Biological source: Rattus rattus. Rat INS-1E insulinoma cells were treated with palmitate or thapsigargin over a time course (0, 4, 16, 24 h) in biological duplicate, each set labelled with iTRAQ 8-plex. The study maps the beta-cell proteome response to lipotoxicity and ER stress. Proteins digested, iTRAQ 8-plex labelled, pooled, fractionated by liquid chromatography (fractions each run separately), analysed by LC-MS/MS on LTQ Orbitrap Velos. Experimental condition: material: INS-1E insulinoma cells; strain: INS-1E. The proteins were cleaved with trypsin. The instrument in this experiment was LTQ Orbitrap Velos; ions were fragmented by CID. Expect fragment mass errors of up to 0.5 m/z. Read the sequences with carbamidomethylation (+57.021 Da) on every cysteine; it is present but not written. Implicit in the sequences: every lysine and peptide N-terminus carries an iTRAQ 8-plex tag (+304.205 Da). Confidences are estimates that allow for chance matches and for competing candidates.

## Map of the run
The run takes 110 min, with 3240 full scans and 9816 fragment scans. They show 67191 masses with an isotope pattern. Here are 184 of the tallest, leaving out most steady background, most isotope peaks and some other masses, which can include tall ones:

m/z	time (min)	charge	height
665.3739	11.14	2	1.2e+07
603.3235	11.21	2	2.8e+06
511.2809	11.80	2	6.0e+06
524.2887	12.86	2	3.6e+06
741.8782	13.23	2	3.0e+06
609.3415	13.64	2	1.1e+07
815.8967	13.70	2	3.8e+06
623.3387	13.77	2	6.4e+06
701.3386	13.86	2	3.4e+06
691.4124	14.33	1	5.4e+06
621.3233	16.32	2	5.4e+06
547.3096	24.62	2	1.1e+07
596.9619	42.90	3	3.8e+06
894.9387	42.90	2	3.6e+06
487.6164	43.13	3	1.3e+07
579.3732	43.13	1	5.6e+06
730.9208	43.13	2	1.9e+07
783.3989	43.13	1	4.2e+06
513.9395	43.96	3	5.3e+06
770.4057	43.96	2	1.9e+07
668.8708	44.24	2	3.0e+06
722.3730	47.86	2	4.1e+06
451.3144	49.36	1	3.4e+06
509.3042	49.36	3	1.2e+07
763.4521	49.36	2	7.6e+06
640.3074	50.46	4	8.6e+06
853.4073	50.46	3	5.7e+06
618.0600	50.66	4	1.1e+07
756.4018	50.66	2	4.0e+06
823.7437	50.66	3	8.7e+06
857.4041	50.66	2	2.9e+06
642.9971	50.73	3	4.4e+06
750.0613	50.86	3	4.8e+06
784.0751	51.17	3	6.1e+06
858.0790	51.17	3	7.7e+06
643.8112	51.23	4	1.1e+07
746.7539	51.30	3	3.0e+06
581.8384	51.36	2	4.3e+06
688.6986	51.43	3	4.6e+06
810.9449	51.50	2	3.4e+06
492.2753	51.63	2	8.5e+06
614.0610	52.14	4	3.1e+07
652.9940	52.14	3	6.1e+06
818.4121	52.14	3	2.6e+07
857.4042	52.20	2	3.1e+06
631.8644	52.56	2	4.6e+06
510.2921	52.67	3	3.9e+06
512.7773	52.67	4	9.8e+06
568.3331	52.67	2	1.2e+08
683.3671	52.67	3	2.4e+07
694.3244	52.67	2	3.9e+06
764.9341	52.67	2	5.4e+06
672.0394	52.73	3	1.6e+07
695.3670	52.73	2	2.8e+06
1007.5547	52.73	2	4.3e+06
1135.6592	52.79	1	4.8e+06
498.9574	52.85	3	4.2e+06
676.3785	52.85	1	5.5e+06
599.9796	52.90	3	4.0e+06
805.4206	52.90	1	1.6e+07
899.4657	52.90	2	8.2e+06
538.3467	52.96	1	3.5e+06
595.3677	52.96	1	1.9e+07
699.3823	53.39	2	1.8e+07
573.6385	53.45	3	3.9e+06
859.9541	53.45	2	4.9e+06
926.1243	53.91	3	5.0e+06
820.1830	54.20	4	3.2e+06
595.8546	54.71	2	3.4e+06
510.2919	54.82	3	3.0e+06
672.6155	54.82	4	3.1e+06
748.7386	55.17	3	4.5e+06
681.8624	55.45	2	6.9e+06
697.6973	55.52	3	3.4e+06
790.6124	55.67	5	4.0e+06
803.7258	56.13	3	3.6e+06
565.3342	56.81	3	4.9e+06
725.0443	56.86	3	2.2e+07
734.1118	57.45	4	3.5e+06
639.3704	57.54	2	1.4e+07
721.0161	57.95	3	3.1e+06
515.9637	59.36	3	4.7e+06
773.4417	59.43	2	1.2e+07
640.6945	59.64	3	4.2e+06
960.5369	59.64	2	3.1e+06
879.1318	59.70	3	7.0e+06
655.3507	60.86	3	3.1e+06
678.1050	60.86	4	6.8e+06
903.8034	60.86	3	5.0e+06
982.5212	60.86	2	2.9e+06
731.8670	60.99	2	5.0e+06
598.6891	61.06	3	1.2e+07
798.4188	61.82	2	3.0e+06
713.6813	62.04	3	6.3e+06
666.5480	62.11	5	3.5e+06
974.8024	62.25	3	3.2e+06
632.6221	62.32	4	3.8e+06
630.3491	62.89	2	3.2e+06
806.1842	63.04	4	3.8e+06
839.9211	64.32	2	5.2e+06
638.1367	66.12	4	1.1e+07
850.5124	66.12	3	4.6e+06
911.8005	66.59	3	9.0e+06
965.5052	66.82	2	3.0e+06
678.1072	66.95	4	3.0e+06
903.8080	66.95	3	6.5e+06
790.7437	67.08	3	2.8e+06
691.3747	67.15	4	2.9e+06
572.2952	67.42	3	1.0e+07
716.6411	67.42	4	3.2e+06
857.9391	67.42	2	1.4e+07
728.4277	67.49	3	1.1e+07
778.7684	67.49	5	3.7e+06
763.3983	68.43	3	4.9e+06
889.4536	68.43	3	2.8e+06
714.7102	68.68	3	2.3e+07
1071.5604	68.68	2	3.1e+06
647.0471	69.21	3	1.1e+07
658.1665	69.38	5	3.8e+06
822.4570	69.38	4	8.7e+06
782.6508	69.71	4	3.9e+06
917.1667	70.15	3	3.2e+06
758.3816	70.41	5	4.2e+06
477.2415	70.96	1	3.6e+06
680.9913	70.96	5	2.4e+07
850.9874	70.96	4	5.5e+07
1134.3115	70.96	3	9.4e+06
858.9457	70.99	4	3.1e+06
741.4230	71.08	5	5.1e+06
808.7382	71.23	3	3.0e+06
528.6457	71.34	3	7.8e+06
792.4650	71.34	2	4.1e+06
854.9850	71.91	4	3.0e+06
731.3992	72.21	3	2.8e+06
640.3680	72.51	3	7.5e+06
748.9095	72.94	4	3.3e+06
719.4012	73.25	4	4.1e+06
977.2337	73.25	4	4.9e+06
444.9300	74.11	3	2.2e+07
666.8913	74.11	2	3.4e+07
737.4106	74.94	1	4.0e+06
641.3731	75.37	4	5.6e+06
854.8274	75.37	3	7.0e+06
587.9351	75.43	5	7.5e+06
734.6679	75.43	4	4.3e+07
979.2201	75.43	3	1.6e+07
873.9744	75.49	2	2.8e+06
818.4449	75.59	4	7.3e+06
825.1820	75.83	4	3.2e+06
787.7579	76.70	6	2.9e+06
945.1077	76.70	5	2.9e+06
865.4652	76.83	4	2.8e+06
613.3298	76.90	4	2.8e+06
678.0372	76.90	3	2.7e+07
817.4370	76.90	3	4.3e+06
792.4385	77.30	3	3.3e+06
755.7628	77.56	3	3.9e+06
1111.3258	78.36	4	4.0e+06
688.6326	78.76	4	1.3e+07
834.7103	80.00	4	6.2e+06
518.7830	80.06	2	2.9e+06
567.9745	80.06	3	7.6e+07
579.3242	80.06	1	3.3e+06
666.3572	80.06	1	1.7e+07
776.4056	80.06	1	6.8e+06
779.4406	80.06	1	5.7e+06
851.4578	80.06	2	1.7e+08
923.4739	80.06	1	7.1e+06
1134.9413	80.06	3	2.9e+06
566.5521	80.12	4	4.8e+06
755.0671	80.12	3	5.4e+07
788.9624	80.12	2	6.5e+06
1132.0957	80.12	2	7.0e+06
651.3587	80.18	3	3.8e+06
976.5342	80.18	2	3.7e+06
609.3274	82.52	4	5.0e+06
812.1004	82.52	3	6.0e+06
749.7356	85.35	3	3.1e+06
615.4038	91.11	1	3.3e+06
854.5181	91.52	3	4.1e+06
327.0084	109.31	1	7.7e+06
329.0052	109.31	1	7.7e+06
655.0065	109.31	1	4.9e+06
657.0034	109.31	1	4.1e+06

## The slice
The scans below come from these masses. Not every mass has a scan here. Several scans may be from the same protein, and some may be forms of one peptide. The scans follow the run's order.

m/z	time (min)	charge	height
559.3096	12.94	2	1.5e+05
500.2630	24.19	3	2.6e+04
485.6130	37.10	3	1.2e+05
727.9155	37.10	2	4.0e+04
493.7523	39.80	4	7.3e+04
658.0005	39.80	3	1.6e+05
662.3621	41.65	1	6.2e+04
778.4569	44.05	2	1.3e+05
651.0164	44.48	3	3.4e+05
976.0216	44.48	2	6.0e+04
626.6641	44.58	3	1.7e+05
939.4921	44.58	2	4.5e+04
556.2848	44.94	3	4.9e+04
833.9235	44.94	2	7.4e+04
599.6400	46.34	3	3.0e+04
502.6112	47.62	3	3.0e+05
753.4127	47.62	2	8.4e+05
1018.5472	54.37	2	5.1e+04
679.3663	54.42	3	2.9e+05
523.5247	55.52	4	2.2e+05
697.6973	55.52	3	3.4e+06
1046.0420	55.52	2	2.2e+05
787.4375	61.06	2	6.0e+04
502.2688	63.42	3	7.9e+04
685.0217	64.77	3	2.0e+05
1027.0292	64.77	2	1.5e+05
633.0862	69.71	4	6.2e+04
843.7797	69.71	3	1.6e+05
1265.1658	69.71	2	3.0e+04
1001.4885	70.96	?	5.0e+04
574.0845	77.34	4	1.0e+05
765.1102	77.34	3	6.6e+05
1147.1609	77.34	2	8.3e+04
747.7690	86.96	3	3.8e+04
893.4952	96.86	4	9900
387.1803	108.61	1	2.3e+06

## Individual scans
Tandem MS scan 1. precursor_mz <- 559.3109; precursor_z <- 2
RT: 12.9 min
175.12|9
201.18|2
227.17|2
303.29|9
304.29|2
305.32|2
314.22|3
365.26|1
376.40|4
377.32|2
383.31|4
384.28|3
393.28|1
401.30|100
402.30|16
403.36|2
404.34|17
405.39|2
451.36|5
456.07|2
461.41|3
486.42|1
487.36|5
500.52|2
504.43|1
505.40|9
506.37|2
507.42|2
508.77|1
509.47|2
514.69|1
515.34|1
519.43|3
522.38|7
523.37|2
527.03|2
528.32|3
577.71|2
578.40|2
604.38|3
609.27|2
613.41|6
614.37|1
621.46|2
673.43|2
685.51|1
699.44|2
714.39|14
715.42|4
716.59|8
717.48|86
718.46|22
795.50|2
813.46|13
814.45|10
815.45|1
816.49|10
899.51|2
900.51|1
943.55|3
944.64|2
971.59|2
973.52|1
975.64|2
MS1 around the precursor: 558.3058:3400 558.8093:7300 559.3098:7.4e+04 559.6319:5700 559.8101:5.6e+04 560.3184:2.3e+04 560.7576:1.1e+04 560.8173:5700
Candidate peptides: {"VTPDPER": 0.80}
Assigned peaks:
m/z 175.12: y1
m/z 401.30: y3
m/z 613.41: y5
m/z 714.39: y6
m/z 404.34: b1
m/z 505.40: b2
m/z 717.48: b4
m/z 943.55: b6
m/z 383.31: y3-H2O
m/z 487.36: b2-H2O
m/z 376.40: a1
m/z 402.30: y3 iso1
m/z 405.39: b1 iso1
m/z 506.37: b2 iso1
m/z 614.37: y5 iso1
m/z 715.42: y6 iso1
m/z 718.46: b4 iso1
m/z 944.64: b6 iso1

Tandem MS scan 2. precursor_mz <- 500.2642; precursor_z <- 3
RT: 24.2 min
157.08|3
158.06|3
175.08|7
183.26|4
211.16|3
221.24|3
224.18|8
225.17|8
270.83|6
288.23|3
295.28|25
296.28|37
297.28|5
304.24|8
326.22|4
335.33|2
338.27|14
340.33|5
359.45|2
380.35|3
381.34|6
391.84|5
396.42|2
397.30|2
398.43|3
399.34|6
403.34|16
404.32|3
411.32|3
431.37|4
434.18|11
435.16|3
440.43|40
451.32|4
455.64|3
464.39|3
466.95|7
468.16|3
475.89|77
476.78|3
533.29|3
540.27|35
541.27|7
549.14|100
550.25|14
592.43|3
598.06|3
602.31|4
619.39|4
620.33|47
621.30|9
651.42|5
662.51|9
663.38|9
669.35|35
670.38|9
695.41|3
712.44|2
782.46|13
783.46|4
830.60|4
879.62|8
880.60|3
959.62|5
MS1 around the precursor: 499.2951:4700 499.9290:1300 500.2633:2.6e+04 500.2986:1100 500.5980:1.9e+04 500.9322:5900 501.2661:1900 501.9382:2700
Candidate peptides: {"EDAPLEHVER": 0.99}
Assigned peaks:
m/z 175.08: y1
m/z 304.24: y2
m/z 403.34: y3
m/z 540.27: y4
m/z 669.35: y5
m/z 335.33: y5^2+
m/z 224.18: y5^3+
m/z 782.46: y6
m/z 391.84: y6^2+
m/z 879.62: y7
m/z 440.43: y7^2+
m/z 475.89: y8^2+
m/z 533.29: y9^2+
m/z 434.18: b1
m/z 620.33: b3
m/z 830.60: b5
m/z 959.62: b6
m/z 157.08: y1-H2O
m/z 602.31: b3-H2O
m/z 592.43: a3
m/z 549.14: b7^2+ or b2
m/z 404.32: y3 iso1
m/z 435.16: b1 iso1
m/z 541.27: y4 iso1
m/z 621.30: b3 iso1
m/z 670.38: y5 iso1
m/z 783.46: y6 iso1
m/z 880.60: y7 iso1

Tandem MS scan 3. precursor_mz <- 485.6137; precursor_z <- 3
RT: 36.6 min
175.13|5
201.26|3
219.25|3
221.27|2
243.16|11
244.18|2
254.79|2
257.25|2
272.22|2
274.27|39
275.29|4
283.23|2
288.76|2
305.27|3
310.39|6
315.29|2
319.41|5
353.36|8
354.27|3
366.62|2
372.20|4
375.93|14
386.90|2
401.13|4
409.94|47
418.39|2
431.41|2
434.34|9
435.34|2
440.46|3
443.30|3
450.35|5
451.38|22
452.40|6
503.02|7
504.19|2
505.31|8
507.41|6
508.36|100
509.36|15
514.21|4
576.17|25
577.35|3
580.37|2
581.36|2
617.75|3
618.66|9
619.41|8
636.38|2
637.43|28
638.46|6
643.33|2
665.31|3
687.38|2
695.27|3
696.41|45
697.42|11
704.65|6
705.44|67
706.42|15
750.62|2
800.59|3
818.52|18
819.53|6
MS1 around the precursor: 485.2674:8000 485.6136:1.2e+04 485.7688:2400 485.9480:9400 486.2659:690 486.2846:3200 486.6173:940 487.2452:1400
Candidate peptides: {"EAAELEGK": 0.99}
Assigned peaks:
m/z 451.38: y1
m/z 508.36: y2
m/z 637.43: y3
m/z 750.62: y4
m/z 375.93: y4^2+
m/z 440.46: y5^2+
m/z 434.34: b1
m/z 505.31: b2
m/z 705.44: b4
m/z 353.36: b4^2+
m/z 818.52: b5
m/z 409.94: b5^2+
m/z 619.41: y3-H2O
m/z 687.38: b4-H2O
m/z 435.34: b1 iso1
m/z 452.40: y1 iso1
m/z 509.36: y2 iso1
m/z 638.46: y3 iso1
m/z 706.42: b4 iso1
m/z 819.53: b5 iso1

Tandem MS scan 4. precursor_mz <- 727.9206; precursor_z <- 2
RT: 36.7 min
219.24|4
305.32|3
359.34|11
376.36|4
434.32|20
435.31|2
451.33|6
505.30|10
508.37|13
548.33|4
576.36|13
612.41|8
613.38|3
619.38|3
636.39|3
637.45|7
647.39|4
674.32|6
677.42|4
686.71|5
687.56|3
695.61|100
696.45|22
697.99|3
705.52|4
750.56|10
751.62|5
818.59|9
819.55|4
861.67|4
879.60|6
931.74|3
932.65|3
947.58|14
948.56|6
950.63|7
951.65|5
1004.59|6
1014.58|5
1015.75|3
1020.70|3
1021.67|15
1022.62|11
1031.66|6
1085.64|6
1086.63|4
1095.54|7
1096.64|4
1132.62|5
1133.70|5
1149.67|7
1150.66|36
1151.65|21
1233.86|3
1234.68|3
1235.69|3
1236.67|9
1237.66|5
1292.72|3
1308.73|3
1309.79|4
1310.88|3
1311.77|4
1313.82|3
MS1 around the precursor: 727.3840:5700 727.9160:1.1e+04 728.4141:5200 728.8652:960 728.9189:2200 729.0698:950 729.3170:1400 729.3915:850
The same neutral mass as scan 3, in a different charge state and at about the same time. Recurring here: scan 3's b1, b2, b4, b5, y1, y2, y3 and y4.
Candidate peptides: {"EAAELEGK": 0.99}
Assigned peaks:
m/z 451.33: y1
m/z 508.37: y2
m/z 637.45: y3
m/z 750.56: y4
m/z 879.60: y5
m/z 950.63: y6
m/z 1021.67: y7
m/z 434.32: b1
m/z 505.30: b2
m/z 576.36: b3
m/z 705.52: b4
m/z 818.59: b5
m/z 947.58: b6
m/z 619.38: y3-H2O
m/z 861.67: y5-H2O
m/z 548.33: a3
m/z 677.42: a4
m/z 435.31: b1 iso1
m/z 751.62: y4 iso1
m/z 819.55: b5 iso1
m/z 948.56: b6 iso1
m/z 951.65: y6 iso1
m/z 1022.62: y7 iso1

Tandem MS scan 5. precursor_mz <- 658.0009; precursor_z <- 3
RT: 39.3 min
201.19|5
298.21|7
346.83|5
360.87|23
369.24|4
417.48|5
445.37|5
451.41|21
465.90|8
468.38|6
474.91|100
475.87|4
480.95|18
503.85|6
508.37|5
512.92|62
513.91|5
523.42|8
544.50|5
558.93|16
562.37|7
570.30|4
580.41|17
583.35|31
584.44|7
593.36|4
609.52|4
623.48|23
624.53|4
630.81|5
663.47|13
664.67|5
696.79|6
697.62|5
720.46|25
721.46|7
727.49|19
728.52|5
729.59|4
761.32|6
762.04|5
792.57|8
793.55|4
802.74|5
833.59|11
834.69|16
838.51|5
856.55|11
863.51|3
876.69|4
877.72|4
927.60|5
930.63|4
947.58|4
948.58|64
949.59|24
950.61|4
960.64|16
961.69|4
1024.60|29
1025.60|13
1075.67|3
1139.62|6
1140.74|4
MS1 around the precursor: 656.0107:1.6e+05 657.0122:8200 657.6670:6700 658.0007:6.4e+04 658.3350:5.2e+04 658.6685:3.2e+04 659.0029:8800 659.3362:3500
Candidate peptides: {"YDHLDPAEM(ox)EK": 0.99}
Assigned peaks:
m/z 451.41: y1
m/z 580.41: y2
m/z 727.49: y3
m/z 856.55: y4
m/z 927.60: y5
m/z 1024.60: y6
m/z 512.92: y6^2+
m/z 1139.62: y7
m/z 570.30: y7^2+
m/z 468.38: b1
m/z 583.35: b2
m/z 720.46: b3
m/z 360.87: b3^2+
m/z 833.59: b4
m/z 948.58: b5
m/z 474.91: b5^2+
m/z 523.42: b6^2+
m/z 558.93: b7^2+
m/z 623.48: b8^2+
m/z 838.51: y4-H2O
m/z 465.90: b5-H2O^2+
m/z 584.44: b2 iso1
m/z 721.46: b3 iso1
m/z 728.52: y3 iso1
m/z 949.59: b5 iso1
m/z 1025.60: y6 iso1
m/z 1140.74: y7 iso1

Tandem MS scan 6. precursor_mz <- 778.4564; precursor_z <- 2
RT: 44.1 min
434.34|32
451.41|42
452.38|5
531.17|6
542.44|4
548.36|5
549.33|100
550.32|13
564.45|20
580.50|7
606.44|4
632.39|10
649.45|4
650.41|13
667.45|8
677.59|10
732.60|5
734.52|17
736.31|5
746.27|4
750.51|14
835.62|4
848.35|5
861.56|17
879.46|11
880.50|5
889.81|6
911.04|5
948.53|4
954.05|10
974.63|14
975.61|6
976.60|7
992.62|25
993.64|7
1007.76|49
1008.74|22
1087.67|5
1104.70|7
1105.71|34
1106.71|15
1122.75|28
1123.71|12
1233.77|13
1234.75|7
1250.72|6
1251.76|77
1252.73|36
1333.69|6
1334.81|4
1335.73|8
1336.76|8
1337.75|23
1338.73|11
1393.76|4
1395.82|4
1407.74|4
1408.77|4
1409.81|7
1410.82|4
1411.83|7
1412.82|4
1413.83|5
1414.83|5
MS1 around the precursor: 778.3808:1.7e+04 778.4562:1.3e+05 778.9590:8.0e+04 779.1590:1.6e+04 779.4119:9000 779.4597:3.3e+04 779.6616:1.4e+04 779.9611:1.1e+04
Candidate peptides: {"EDTQTLLK": 0.80}
Assigned peaks:
m/z 451.41: y1
m/z 564.45: y2
m/z 677.59: y3
m/z 1007.76: y6
m/z 1122.75: y7
m/z 434.34: b1
m/z 549.33: b2
m/z 650.41: b3
m/z 879.46: b5
m/z 992.62: b6
m/z 1105.71: b7
m/z 1104.70: y7-H2O
m/z 632.39: b3-H2O
m/z 861.56: b5-H2O
m/z 974.63: b6-H2O
m/z 1087.67: b7-H2O
m/z 750.51: a4
m/z 452.38: y1 iso1
m/z 550.32: b2 iso1
m/z 880.50: b5 iso1
m/z 993.64: b6 iso1
m/z 1008.74: y6 iso1
m/z 1106.71: b7 iso1
m/z 1123.71: y7 iso1

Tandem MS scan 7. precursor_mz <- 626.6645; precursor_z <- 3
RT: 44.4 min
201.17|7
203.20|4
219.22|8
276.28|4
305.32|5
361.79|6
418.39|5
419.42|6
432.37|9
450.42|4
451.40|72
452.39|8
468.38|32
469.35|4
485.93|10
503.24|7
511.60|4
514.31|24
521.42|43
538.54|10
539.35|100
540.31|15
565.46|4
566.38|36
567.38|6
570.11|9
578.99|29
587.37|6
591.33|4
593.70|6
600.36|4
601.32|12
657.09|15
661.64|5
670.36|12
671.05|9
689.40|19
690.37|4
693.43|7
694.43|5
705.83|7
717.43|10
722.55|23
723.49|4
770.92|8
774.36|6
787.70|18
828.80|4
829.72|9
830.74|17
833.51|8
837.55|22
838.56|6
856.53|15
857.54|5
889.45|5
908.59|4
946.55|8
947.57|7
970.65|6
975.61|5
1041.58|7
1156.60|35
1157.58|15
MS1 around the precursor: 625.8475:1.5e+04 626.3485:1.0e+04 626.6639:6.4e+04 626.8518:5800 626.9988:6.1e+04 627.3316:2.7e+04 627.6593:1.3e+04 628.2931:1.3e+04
Candidate peptides: {"YAPGYNADVGDK": 0.99}
Assigned peaks:
m/z 451.40: y1
m/z 566.38: y2
m/z 722.55: y4
m/z 361.79: y4^2+
m/z 837.55: y5
m/z 419.42: y5^2+
m/z 908.59: y6
m/z 670.36: y10^2+
m/z 468.38: b1
m/z 539.35: b2
m/z 693.43: b4
m/z 856.53: b5
m/z 970.65: b6
m/z 485.93: b6^2+
m/z 1041.58: b7
m/z 1156.60: b8
m/z 578.99: b8^2+
m/z 657.09: b10^2+
m/z 570.11: b8-H2O^2+
m/z 521.42: b7^2+ or b2-H2O
m/z 452.39: y1 iso1
m/z 469.35: b1 iso1
m/z 540.31: b2 iso1
m/z 567.38: y2 iso1
m/z 723.49: y4 iso1
m/z 857.54: b5 iso1
m/z 1157.58: b8 iso1

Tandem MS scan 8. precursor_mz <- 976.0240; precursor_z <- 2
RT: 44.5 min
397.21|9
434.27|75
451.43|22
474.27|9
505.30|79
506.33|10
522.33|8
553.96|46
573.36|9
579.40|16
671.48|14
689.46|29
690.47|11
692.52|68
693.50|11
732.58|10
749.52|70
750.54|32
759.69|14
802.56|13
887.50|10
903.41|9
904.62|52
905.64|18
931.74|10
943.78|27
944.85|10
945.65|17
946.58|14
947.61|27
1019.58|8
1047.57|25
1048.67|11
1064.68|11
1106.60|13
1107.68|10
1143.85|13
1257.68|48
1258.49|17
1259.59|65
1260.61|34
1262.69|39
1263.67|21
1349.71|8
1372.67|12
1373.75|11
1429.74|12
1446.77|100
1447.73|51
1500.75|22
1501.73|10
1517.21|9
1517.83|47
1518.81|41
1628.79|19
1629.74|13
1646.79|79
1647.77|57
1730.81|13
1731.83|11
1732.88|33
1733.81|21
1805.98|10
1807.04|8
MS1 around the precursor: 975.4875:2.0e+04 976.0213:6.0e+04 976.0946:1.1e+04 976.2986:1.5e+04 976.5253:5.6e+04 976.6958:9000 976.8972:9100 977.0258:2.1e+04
Candidate peptides: {"EAPSPTCPDLGAK": 0.99}
Assigned peaks:
m/z 451.43: y1
m/z 522.33: y2
m/z 579.40: y3
m/z 692.52: y4
m/z 904.62: y6
m/z 1064.68: y7
m/z 1262.69: y9
m/z 1349.71: y10
m/z 1446.77: y11
m/z 1517.83: y12
m/z 759.69: y12^2+
m/z 434.27: b1
m/z 505.30: b2
m/z 689.46: b4
m/z 887.50: b6
m/z 1047.57: b7
m/z 1259.59: b9
m/z 1372.67: b10
m/z 1429.74: b11
m/z 1500.75: b12
m/z 671.48: b4-H2O
m/z 1019.58: a7
m/z 506.33: b2 iso1
m/z 690.47: b4 iso1
m/z 693.50: y4 iso1
m/z 905.64: y6 iso1
m/z 1048.67: b7 iso1
m/z 1260.61: b9 iso1
m/z 1263.67: y9 iso1
m/z 1373.75: b10 iso1
m/z 1447.73: y11 iso1
m/z 1501.73: b12 iso1
m/z 1518.81: y12 iso1

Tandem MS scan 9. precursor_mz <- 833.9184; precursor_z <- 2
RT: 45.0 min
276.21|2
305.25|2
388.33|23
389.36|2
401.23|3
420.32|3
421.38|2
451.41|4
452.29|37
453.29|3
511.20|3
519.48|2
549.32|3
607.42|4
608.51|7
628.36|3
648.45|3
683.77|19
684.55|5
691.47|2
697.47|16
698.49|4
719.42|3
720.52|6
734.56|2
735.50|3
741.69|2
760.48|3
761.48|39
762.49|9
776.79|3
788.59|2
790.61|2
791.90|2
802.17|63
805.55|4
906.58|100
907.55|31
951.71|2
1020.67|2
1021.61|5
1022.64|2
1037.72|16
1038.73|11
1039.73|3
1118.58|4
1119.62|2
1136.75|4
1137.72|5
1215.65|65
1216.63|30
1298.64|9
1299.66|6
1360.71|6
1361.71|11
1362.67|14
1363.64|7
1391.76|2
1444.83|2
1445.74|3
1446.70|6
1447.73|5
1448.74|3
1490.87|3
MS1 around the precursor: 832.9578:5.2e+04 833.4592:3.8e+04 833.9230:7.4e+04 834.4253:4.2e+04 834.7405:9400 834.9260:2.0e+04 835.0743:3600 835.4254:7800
Candidate peptides: {"M(ox)PPDPYLQETR": 0.90}
Assigned peaks:
m/z 276.21: y2
m/z 906.58: y7
m/z 1118.58: y9
m/z 1215.65: y10
m/z 608.51: y10^2+
m/z 452.29: b1
m/z 549.32: b2
m/z 761.48: b4
m/z 1391.76: b9
m/z 388.33: y3-NH3
m/z 389.36: y3-NH3 iso1
m/z 453.29: b1 iso1
m/z 762.49: b4 iso1
m/z 907.55: y7 iso1
m/z 1119.62: y9 iso1
m/z 1216.63: y10 iso1

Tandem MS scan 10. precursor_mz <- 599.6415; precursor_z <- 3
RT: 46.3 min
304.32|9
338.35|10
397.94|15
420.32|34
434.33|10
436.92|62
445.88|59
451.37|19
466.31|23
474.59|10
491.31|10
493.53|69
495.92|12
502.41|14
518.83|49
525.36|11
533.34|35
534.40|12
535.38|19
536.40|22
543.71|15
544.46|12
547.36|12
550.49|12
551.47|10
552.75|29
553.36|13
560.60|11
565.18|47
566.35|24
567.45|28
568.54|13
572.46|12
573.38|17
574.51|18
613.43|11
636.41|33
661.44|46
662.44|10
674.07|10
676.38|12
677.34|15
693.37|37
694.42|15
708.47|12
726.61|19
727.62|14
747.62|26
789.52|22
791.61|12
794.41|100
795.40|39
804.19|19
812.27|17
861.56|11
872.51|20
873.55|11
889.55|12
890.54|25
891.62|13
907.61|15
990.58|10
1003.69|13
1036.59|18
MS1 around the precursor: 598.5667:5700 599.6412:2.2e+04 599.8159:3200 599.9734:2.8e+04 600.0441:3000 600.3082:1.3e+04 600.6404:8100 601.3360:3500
Candidate peptides: {"DIQQTLTQNM(ox)ER": 0.99}
Assigned peaks:
m/z 304.32: y2
m/z 451.37: y3
m/z 565.18: y4
m/z 693.37: y5
m/z 794.41: y6
m/z 397.94: y6^2+
m/z 420.32: b1
m/z 533.34: b2
m/z 661.44: b3
m/z 789.52: b4
m/z 890.54: b5
m/z 1003.69: b6
m/z 502.41: b6^2+
m/z 674.07: b9^2+
m/z 747.62: b10^2+
m/z 872.51: b5-H2O
m/z 493.53: b6-H2O^2+
m/z 534.40: b2 iso1
m/z 662.44: b3 iso1
m/z 694.42: y5 iso1
m/z 795.40: y6 iso1
m/z 891.62: b5 iso1

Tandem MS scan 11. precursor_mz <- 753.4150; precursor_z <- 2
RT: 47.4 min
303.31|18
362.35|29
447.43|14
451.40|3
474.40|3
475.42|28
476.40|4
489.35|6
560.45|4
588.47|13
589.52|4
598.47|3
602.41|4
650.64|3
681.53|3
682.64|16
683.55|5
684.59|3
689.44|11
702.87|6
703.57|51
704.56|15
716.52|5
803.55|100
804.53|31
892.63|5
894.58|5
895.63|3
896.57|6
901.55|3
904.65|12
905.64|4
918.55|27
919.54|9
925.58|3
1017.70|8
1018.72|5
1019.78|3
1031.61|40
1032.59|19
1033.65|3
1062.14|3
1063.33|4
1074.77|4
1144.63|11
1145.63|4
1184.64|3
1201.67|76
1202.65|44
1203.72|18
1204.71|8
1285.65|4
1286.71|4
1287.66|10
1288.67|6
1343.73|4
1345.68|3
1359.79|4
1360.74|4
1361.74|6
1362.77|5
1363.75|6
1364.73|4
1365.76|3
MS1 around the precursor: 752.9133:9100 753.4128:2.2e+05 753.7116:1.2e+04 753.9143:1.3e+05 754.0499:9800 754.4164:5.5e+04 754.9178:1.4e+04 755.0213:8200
Candidate peptides: {"GIIDSNIGEQR": 0.99}
Assigned peaks:
m/z 303.31: y2
m/z 489.35: y4
m/z 602.41: y5
m/z 716.52: y6
m/z 803.55: y7
m/z 918.55: y8
m/z 1031.61: y9
m/z 1144.63: y10
m/z 362.35: b1
m/z 475.42: b2
m/z 588.47: b3
m/z 703.57: b4
m/z 904.65: b6
m/z 1017.70: b7
m/z 1074.77: b8
m/z 901.55: y8-NH3
m/z 447.43: a2
m/z 560.45: a3
m/z 476.40: b2 iso1
m/z 589.52: b3 iso1
m/z 704.56: b4 iso1
m/z 804.53: y7 iso1
m/z 905.64: b6 iso1
m/z 919.54: y8 iso1
m/z 1018.72: b7 iso1
m/z 1032.59: y9 iso1
m/z 1145.63: y10 iso1

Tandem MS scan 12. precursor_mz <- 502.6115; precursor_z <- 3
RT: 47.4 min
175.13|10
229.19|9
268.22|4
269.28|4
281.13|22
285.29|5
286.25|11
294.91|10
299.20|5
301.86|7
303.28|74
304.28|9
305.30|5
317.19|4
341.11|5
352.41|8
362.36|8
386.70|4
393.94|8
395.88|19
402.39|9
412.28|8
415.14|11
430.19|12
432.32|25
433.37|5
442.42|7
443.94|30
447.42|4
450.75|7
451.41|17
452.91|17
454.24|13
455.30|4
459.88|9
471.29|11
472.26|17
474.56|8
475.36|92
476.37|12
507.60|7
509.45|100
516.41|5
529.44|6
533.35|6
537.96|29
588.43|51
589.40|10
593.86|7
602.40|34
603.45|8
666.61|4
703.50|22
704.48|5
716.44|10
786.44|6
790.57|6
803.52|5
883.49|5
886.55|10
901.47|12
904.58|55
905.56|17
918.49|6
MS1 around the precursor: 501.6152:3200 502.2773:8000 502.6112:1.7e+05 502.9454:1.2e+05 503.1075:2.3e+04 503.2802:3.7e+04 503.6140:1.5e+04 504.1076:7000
Same neutral mass as scan 11, in a different charge state and at about the same time. Shared peaks include that scan's b2, b3, b4, b6, y2, y6, y7 and y8.
Candidate peptides: {"GIIDSNIGEQR": 0.99}
Assigned peaks:
m/z 175.13: y1
m/z 303.28: y2
m/z 432.32: y3
m/z 301.86: y5^2+
m/z 716.44: y6
m/z 803.52: y7
m/z 402.39: y7^2+
m/z 918.49: y8
m/z 459.88: y8^2+
m/z 516.41: y9^2+
m/z 362.36: b1
m/z 475.36: b2
m/z 588.43: b3
m/z 294.91: b3^2+
m/z 703.50: b4
m/z 790.57: b5
m/z 395.88: b5^2+
m/z 904.58: b6
m/z 452.91: b6^2+
m/z 509.45: b7^2+
m/z 537.96: b8^2+
m/z 666.61: b10^2+
m/z 285.29: y2-H2O
m/z 286.25: y2-NH3
m/z 471.29: y4-H2O
m/z 472.26: y4-NH3
m/z 786.44: y7-NH3
m/z 901.47: y8-NH3
m/z 886.55: b6-H2O
m/z 443.94: b6-H2O^2+
m/z 447.42: a2
m/z 602.40: y5 or b9^2+
m/z 433.37: y3 iso1
m/z 476.37: b2 iso1
m/z 589.40: b3 iso1
m/z 704.48: b4 iso1
m/z 905.56: b6 iso1

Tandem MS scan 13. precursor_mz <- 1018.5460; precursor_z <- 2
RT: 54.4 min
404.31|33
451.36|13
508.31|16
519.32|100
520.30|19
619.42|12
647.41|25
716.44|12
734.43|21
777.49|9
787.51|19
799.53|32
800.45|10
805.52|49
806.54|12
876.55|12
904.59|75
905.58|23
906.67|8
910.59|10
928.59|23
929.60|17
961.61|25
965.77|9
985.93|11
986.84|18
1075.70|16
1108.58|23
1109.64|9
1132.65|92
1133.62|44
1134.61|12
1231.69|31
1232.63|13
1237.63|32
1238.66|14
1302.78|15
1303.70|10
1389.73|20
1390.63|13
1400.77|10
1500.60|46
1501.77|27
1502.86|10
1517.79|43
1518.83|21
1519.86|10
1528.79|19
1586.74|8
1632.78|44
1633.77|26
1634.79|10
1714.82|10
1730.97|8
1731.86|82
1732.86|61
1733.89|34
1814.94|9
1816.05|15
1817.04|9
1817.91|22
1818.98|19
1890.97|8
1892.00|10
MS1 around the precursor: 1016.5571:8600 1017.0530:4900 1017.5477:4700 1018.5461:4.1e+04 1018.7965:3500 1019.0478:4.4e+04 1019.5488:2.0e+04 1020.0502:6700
Candidate peptides: {"VDQSAVGFEYQGK": 0.99}
Assigned peaks:
m/z 451.36: y1
m/z 508.31: y2
m/z 799.53: y4
m/z 928.59: y5
m/z 1075.70: y6
m/z 1132.65: y7
m/z 1231.69: y8
m/z 1302.78: y9
m/z 1389.73: y10
m/z 1517.79: y11
m/z 1632.78: y12
m/z 404.31: b1
m/z 519.32: b2
m/z 647.41: b3
m/z 734.43: b4
m/z 805.52: b5
m/z 904.59: b6
m/z 961.61: b7
m/z 1108.58: b8
m/z 1237.63: b9
m/z 1400.77: b10
m/z 1528.79: b11
m/z 910.59: y5-H2O
m/z 716.44: b4-H2O
m/z 787.51: b5-H2O
m/z 777.49: a5
m/z 876.55: a6
m/z 619.42: a3 or y3-NH3
m/z 520.30: b2 iso1
m/z 800.45: y4 iso1
m/z 806.54: b5 iso1
m/z 905.58: b6 iso1
m/z 929.60: y5 iso1
m/z 1109.64: b8 iso1
m/z 1133.62: y7 iso1
m/z 1232.63: y8 iso1
m/z 1238.66: b9 iso1
m/z 1303.70: y9 iso1
m/z 1390.63: y10 iso1
m/z 1518.83: y11 iso1
m/z 1633.77: y12 iso1

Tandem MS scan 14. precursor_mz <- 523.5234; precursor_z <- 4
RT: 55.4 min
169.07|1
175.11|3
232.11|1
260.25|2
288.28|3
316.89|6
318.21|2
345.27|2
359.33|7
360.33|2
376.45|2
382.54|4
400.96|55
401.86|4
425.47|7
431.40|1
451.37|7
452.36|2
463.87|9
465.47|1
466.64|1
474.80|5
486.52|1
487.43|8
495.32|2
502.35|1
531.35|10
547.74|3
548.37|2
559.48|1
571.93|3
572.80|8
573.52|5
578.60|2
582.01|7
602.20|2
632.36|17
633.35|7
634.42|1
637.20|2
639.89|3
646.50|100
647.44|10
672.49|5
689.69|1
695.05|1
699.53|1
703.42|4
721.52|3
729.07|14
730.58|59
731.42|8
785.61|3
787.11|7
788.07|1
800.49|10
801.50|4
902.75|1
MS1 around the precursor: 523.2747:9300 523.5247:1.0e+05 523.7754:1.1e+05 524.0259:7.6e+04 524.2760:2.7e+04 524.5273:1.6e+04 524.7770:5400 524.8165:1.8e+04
Candidate peptides: {"AGDREDITEPAICALR": 0.99}
Assigned peaks:
m/z 175.11: y1
m/z 288.28: y2
m/z 359.33: y3
m/z 632.36: y5
m/z 316.89: y5^2+
m/z 703.42: y6
m/z 800.49: y7
m/z 400.96: y7^2+
m/z 376.45: b1
m/z 474.80: b6^2+
m/z 531.35: b7^2+
m/z 582.01: b8^2+
m/z 646.50: b9^2+
m/z 730.58: b11^2+
m/z 787.11: b12^2+
m/z 360.33: y3 iso1
m/z 633.35: y5 iso1
m/z 801.50: y7 iso1

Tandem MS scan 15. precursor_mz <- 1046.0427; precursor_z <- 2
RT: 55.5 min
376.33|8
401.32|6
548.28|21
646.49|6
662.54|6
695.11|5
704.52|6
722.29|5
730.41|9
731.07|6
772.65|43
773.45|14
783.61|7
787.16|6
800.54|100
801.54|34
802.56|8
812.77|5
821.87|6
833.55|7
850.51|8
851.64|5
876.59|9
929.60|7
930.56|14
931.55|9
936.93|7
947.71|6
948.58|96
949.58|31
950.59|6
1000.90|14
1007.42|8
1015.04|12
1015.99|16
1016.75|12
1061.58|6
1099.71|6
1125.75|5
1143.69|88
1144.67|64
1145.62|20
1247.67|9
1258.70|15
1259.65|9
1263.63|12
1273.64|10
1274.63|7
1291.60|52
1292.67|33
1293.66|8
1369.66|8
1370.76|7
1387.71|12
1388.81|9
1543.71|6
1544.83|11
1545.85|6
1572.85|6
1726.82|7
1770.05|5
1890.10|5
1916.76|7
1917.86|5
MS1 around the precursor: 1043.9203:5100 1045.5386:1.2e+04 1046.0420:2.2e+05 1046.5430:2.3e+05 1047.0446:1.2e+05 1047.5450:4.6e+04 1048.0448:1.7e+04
The same neutral mass as scan 14, at another charge and at about the same time. Shared peaks include scan 14's b1, b9^2+, b11^2+, b12^2+ and y7.
Candidate peptides: {"AGDREDITEPAICALR": 0.99}
Assigned peaks:
m/z 800.54: y7
m/z 929.60: y8
m/z 1143.69: y10
m/z 1258.70: y11
m/z 1387.71: y12
m/z 1543.71: y13
m/z 772.65: y13^2+
m/z 376.33: b1
m/z 548.28: b3
m/z 704.52: b4
m/z 833.55: b5
m/z 948.58: b6
m/z 1061.58: b7
m/z 1291.60: b9
m/z 646.49: b9^2+
m/z 730.41: b11^2+
m/z 1572.85: b12
m/z 787.16: b12^2+
m/z 783.61: y7-NH3
m/z 1125.75: y10-H2O
m/z 1369.66: y12-H2O
m/z 930.56: b6-H2O
m/z 1273.64: b9-H2O
m/z 1263.63: a9
m/z 1544.83: a12
m/z 801.54: y7 iso1
m/z 949.58: b6 iso1
m/z 1144.67: y10 iso1
m/z 1259.65: y11 iso1
m/z 1292.67: b9 iso1

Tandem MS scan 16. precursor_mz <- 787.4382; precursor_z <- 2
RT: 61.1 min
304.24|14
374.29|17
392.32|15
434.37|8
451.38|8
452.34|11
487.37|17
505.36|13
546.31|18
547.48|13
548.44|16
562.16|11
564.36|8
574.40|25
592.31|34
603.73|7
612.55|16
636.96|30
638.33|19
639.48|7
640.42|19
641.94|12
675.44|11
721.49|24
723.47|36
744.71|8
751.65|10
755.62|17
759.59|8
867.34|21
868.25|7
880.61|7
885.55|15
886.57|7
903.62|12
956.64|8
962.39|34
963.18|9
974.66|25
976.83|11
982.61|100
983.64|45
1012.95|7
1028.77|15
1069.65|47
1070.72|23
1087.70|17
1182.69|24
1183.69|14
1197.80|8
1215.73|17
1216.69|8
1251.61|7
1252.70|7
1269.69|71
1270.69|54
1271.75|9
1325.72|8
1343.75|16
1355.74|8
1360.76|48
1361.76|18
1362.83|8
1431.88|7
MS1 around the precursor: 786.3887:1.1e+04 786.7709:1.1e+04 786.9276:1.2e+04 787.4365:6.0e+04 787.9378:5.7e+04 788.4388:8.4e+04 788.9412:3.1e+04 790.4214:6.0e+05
Candidate peptides: {"SLSPPLELEER": 0.99}
Assigned peaks:
m/z 304.24: y2
m/z 546.31: y4
m/z 675.44: y5
m/z 885.55: y7
m/z 982.61: y8
m/z 1069.65: y9
m/z 1182.69: y10
m/z 392.32: b1
m/z 505.36: b2
m/z 592.31: b3
m/z 1028.77: b7
m/z 434.37: y7-H2O^2+
m/z 487.37: b2-H2O
m/z 574.40: b3-H2O
m/z 1252.70: b9-H2O
m/z 564.36: a3
m/z 886.57: y7 iso1
m/z 983.64: y8 iso1
m/z 1070.72: y9 iso1
m/z 1183.69: y10 iso1

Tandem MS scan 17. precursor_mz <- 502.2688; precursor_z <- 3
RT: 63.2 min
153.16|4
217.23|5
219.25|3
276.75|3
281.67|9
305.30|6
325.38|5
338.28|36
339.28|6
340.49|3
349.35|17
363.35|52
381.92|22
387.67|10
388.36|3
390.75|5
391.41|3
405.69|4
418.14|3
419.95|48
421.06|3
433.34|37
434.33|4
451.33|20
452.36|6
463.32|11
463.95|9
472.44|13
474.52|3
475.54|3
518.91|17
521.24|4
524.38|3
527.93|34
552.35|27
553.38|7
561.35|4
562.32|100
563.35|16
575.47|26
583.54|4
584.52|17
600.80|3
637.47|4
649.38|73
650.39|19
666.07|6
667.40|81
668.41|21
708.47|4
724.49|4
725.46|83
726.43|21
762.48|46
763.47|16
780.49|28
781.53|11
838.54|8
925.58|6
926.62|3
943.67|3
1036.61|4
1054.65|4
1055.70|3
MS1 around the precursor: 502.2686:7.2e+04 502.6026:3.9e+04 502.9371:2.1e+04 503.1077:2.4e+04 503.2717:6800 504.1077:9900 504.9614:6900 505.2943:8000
Candidate peptides: {"QEYLDTLYR": 0.99}
Assigned peaks:
m/z 338.28: y2
m/z 451.33: y3
m/z 552.35: y4
m/z 276.75: y4^2+
m/z 667.40: y5
m/z 780.49: y6
m/z 390.75: y6^2+
m/z 943.67: y7
m/z 472.44: y7^2+
m/z 433.34: b1
m/z 562.32: b2
m/z 281.67: b2^2+
m/z 725.46: b3
m/z 363.35: b3^2+
m/z 838.54: b4
m/z 419.95: b4^2+
m/z 1054.65: b6
m/z 527.93: b6^2+
m/z 584.52: b7^2+
m/z 666.07: b8^2+
m/z 381.92: y6-H2O^2+
m/z 463.32: y7-H2O^2+
m/z 708.47: b3-NH3
m/z 1036.61: b6-H2O
m/z 518.91: b6-H2O^2+
m/z 575.47: b7-H2O^2+
m/z 452.36: y3 iso1
m/z 553.38: y4 iso1
m/z 563.35: b2 iso1
m/z 668.41: y5 iso1
m/z 726.43: b3 iso1
m/z 781.53: y6 iso1
m/z 1055.70: b6 iso1

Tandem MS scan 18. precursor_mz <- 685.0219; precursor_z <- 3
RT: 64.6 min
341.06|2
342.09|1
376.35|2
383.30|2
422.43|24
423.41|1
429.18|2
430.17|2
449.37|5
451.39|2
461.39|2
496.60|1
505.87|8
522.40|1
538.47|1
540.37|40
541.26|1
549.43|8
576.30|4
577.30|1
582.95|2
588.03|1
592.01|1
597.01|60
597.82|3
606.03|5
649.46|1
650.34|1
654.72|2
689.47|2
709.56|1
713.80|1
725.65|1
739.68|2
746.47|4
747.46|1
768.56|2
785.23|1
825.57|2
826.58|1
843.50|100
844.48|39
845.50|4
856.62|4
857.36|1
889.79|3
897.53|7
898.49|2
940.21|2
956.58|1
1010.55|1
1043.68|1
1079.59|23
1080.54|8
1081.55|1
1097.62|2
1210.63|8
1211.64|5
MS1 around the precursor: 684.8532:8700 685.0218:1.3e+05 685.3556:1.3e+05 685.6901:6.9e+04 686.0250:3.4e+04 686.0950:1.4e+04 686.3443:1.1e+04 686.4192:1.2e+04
Candidate peptides: {"ASM(ox)SAELSIPGLDNATR": 0.99}
Assigned peaks:
m/z 461.39: y4
m/z 576.30: y5
m/z 746.47: y7
m/z 843.50: y8
m/z 422.43: y8^2+
m/z 956.58: y9
m/z 768.56: b5
m/z 897.53: b6
m/z 1097.62: b8
m/z 549.43: b8^2+
m/z 1210.63: b9
m/z 606.03: b9^2+
m/z 739.68: b12^2+
m/z 889.79: b15^2+
m/z 940.21: b16^2+
m/z 825.57: y8-H2O
m/z 1079.59: b8-H2O
m/z 540.37: b8-H2O^2+
m/z 597.01: b9-H2O^2+
m/z 577.30: y5 iso1
m/z 747.46: y7 iso1
m/z 826.58: y8-H2O iso1
m/z 844.48: y8 iso1
m/z 898.49: b6 iso1
m/z 1080.54: b8-H2O iso1
m/z 1211.64: b9 iso1

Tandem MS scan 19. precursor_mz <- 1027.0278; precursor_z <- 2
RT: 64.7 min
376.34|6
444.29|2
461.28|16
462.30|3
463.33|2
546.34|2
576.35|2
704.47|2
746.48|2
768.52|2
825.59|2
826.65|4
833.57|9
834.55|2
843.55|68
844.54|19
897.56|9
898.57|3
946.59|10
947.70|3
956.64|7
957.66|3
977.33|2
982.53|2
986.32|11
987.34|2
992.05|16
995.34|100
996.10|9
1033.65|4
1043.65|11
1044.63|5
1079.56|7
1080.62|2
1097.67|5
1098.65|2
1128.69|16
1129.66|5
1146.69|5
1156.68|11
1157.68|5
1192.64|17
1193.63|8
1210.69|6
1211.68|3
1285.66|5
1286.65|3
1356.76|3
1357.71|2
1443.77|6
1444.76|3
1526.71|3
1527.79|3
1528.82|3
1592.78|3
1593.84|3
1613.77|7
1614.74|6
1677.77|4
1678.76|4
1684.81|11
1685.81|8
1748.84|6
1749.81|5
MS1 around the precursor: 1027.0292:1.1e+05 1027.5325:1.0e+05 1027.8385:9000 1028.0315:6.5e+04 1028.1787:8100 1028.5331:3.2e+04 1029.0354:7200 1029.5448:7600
The same neutral mass as scan 18, at another charge and at about the same time. The peaks in common include that scan's b6, b8, b9, y4, y5, y7, y8 and y9.
Candidate peptides: {"ASM(ox)SAELSIPGLDNATR": 0.99}
Assigned peaks:
m/z 461.28: y4
m/z 576.35: y5
m/z 746.48: y7
m/z 843.55: y8
m/z 956.64: y9
m/z 1043.65: y10
m/z 1156.68: y11
m/z 1285.66: y12
m/z 1356.76: y13
m/z 1443.77: y14
m/z 376.34: b1
m/z 463.33: b2
m/z 768.52: b5
m/z 897.56: b6
m/z 1097.67: b8
m/z 1210.69: b9
m/z 1592.78: b13
m/z 444.29: y4-NH3
m/z 825.59: y8-H2O
m/z 1079.56: b8-H2O
m/z 1192.64: b9-H2O
m/z 982.53: a7
m/z 462.30: y4 iso1
m/z 844.54: y8 iso1
m/z 898.57: b6 iso1
m/z 957.66: y9 iso1
m/z 1044.63: y10 iso1
m/z 1098.65: b8 iso1
m/z 1157.68: y11 iso1
m/z 1193.63: b9-H2O iso1
m/z 1211.68: b9 iso1
m/z 1286.65: y12 iso1
m/z 1357.71: y13 iso1
m/z 1444.76: y14 iso1
m/z 1593.84: b13 iso1

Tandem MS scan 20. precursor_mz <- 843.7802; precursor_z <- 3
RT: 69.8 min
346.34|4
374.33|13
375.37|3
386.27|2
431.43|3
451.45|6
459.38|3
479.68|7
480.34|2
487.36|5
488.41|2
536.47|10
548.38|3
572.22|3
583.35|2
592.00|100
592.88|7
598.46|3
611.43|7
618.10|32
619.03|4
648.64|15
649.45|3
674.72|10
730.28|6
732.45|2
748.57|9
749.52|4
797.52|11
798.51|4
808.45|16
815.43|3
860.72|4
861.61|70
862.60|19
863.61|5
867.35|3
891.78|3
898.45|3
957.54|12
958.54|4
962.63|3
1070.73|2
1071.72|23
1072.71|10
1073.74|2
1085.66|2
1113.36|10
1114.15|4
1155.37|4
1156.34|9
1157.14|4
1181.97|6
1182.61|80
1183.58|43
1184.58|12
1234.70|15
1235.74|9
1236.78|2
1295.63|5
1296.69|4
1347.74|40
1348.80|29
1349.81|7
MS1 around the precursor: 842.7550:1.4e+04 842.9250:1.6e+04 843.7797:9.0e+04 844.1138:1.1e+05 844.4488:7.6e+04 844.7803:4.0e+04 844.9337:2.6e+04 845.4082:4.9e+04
Candidate peptides: {"AGDTVIPLYIPQCGECK": 0.99}
Assigned peaks:
m/z 451.45: y1
m/z 611.43: y2
m/z 797.52: y4
m/z 957.54: y5
m/z 1085.66: y6
m/z 1182.61: y7
m/z 592.00: y7^2+
m/z 1295.63: y8
m/z 648.64: y8^2+
m/z 891.78: y12^2+
m/z 548.38: b3
m/z 748.57: b5
m/z 861.61: b6
m/z 1071.72: b8
m/z 536.47: b8^2+
m/z 1234.70: b9
m/z 618.10: b9^2+
m/z 1347.74: b10
m/z 674.72: b10^2+
m/z 749.52: b5 iso1
m/z 798.51: y4 iso1
m/z 862.60: b6 iso1
m/z 1072.71: b8 iso1
m/z 1183.58: y7 iso1
m/z 1235.74: b9 iso1
m/z 1296.69: y8 iso1
m/z 1348.80: b10 iso1

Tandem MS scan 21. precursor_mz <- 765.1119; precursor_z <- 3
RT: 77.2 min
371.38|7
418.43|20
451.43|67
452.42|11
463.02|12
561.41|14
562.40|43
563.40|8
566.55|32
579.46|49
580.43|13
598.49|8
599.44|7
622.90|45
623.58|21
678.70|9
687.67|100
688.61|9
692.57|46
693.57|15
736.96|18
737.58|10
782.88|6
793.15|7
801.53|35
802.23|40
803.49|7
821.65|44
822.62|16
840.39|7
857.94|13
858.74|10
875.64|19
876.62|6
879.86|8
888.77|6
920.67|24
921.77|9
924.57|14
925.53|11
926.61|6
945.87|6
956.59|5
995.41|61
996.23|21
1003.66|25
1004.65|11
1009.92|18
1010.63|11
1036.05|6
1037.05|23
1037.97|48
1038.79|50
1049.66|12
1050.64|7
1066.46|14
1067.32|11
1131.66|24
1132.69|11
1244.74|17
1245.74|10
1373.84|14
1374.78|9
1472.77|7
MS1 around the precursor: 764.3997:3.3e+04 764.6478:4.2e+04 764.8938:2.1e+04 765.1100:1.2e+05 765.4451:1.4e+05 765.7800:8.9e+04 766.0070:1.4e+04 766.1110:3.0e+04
Candidate peptides: {"LGGTELQQLEVELQK": 0.99}
Assigned peaks:
m/z 451.43: y1
m/z 579.46: y2
m/z 692.57: y3
m/z 821.65: y4
m/z 920.67: y5
m/z 1049.66: y6
m/z 418.43: b1
m/z 875.64: b6
m/z 1003.66: b7
m/z 1131.66: b8
m/z 566.55: b8^2+
m/z 1244.74: b9
m/z 622.90: b9^2+
m/z 1373.84: b10
m/z 687.67: b10^2+
m/z 736.96: b11^2+
m/z 801.53: b12^2+
m/z 857.94: b13^2+
m/z 561.41: y2-H2O
m/z 562.40: y2-NH3
m/z 803.49: y4-H2O
m/z 678.70: b10-H2O^2+
m/z 452.42: y1 iso1
m/z 563.40: y2-NH3 iso1
m/z 580.43: y2 iso1
m/z 693.57: y3 iso1
m/z 822.62: y4 iso1
m/z 876.62: b6 iso1
m/z 921.77: y5 iso1
m/z 1004.65: b7 iso1
m/z 1050.64: y6 iso1
m/z 1132.69: b8 iso1
m/z 1245.74: b9 iso1
m/z 1374.78: b10 iso1

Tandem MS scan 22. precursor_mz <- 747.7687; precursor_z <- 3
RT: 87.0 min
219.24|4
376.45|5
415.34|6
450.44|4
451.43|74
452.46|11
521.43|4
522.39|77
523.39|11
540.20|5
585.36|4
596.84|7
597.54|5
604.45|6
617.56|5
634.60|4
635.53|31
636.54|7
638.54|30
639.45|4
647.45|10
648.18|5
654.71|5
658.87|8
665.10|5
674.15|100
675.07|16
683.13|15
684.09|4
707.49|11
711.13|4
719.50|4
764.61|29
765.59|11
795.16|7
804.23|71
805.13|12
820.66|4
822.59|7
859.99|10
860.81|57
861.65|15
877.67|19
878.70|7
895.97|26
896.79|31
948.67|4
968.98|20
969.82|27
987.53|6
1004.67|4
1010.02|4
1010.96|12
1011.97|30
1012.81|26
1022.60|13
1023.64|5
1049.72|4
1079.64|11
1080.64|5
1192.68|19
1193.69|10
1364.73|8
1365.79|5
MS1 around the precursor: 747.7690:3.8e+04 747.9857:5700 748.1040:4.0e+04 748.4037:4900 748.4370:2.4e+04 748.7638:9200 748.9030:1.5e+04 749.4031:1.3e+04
Candidate peptides: {"ADIW(diox)SLGITAIELAK": 0.75}
Assigned peaks:
m/z 451.43: y1
m/z 522.39: y2
m/z 635.53: y3
m/z 764.61: y4
m/z 877.67: y5
m/z 948.67: y6
m/z 1049.72: y7
m/z 376.45: b1
m/z 604.45: b3
m/z 822.59: b4
m/z 1022.60: b6
m/z 1079.64: b7
m/z 1192.68: b8
m/z 596.84: b8^2+
m/z 647.45: b9^2+
m/z 1364.73: b10
m/z 683.13: b10^2+
m/z 804.23: b12^2+
m/z 860.81: b13^2+
m/z 895.97: b14^2+
m/z 617.56: y3-H2O
m/z 1004.67: b6-H2O
m/z 638.54: b9-H2O^2+
m/z 674.15: b10-H2O^2+
m/z 795.16: b12-H2O^2+
m/z 452.46: y1 iso1
m/z 523.39: y2 iso1
m/z 636.54: y3 iso1
m/z 765.59: y4 iso1
m/z 878.70: y5 iso1
m/z 1023.64: b6 iso1
m/z 1080.64: b7 iso1
m/z 1193.69: b8 iso1
m/z 1365.79: b10 iso1

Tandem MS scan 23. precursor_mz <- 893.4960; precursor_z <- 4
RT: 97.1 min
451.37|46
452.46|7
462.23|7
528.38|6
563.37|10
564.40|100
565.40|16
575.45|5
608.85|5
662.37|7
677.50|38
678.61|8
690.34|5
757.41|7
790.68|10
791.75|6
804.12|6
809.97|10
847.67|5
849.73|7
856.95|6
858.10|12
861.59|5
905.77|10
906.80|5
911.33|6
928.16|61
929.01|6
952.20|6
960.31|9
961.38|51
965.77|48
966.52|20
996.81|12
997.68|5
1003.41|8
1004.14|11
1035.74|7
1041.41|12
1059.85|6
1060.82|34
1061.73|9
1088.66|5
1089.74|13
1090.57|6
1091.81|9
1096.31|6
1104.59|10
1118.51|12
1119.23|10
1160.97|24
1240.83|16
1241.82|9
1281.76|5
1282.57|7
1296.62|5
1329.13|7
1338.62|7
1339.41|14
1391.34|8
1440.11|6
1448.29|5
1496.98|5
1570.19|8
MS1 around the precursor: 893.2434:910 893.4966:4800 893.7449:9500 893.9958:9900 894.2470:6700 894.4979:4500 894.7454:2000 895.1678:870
Candidate peptides: {"AFAFVTFADDKVAQSLCGEDLIIK": 0.99}
Assigned peaks:
m/z 451.37: y1
m/z 564.40: y2
m/z 677.50: y3
m/z 790.68: y4
m/z 905.77: y5
m/z 1088.66: b7
m/z 961.38: b12^2+
m/z 996.81: b13^2+
m/z 1060.82: b14^2+
m/z 1104.59: b15^2+
m/z 1160.97: b16^2+
m/z 1240.83: b17^2+
m/z 1391.34: b20^2+
m/z 952.20: b12-H2O^2+
m/z 1091.81: y7 or y14^2+
m/z 452.46: y1 iso1
m/z 565.40: y2 iso1
m/z 678.61: y3 iso1
m/z 791.75: y4 iso1
m/z 906.80: y5 iso1

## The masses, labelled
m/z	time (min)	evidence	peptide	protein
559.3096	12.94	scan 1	VTPDPER (uncertain)	Srp72, if the peptide is right
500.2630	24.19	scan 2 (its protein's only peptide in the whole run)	EDAPLEHVER	Kcnip3 (rests on one peptide)
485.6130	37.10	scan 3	EAAELEGK	Acin1
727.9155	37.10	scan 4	EAAELEGK	Acin1
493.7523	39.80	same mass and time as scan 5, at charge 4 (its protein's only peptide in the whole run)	YDHLDPAEM(ox)EK	Hspa4l (rests on one peptide)
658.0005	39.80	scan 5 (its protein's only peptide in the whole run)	YDHLDPAEM(ox)EK	Hspa4l (rests on one peptide)
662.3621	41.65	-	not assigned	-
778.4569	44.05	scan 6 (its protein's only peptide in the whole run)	EDTQTLLK (uncertain)	Eef1e1, if the peptide is right (rests on one peptide)
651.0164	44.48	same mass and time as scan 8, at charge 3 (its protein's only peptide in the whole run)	EAPSPTCPDLGAK	Cbx4 (rests on one peptide)
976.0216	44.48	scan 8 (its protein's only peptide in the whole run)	EAPSPTCPDLGAK	Cbx4 (rests on one peptide)
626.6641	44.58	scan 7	YAPGYNADVGDK	Ndufa10
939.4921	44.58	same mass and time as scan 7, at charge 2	YAPGYNADVGDK	Ndufa10
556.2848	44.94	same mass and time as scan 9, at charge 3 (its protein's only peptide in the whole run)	M(ox)PPDPYLQETR	Prrt1 (rests on one peptide)
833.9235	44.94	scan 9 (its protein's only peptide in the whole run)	M(ox)PPDPYLQETR	Prrt1 (rests on one peptide)
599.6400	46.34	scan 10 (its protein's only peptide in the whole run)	DIQQTLTQNM(ox)ER	Xpo5 (rests on one peptide)
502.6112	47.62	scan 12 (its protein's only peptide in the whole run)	GIIDSNIGEQR	Atp2b4 (rests on one peptide)
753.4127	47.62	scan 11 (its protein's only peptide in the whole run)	GIIDSNIGEQR	Atp2b4 (rests on one peptide)
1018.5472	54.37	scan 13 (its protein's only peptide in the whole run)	VDQSAVGFEYQGK	Cttn (rests on one peptide)
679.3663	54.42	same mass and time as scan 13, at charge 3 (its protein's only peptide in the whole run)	VDQSAVGFEYQGK	Cttn (rests on one peptide)
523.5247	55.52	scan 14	AGDREDITEPAICALR	Ctnnb1
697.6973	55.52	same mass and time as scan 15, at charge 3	AGDREDITEPAICALR	Ctnnb1
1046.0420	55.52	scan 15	AGDREDITEPAICALR	Ctnnb1
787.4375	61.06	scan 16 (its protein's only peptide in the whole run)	SLSPPLELEER	Tsc2 (rests on one peptide)
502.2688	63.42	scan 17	QEYLDTLYR	Eif3e
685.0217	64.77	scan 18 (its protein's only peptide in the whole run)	ASM(ox)SAELSIPGLDNATR	Mylk (rests on one peptide)
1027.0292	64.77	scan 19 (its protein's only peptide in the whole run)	ASM(ox)SAELSIPGLDNATR	Mylk (rests on one peptide)
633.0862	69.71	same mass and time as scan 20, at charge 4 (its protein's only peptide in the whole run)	AGDTVIPLYIPQCGECK	Adh5 (rests on one peptide)
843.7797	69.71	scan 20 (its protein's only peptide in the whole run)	AGDTVIPLYIPQCGECK	Adh5 (rests on one peptide)
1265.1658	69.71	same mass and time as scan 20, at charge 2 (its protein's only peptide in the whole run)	AGDTVIPLYIPQCGECK	Adh5 (rests on one peptide)
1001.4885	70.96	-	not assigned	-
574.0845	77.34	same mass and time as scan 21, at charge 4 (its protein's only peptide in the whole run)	LGGTELQQLEVELQK	Spc24 (rests on one peptide)
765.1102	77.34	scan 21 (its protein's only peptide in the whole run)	LGGTELQQLEVELQK	Spc24 (rests on one peptide)
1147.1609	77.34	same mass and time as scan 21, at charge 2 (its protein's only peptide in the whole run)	LGGTELQQLEVELQK	Spc24 (rests on one peptide)
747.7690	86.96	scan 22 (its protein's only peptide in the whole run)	ADIW(diox)SLGITAIELAK (uncertain)	Stk25, if the peptide is right (rests on one peptide)
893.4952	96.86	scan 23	AFAFVTFADDKVAQSLCGEDLIIK	Tardbp
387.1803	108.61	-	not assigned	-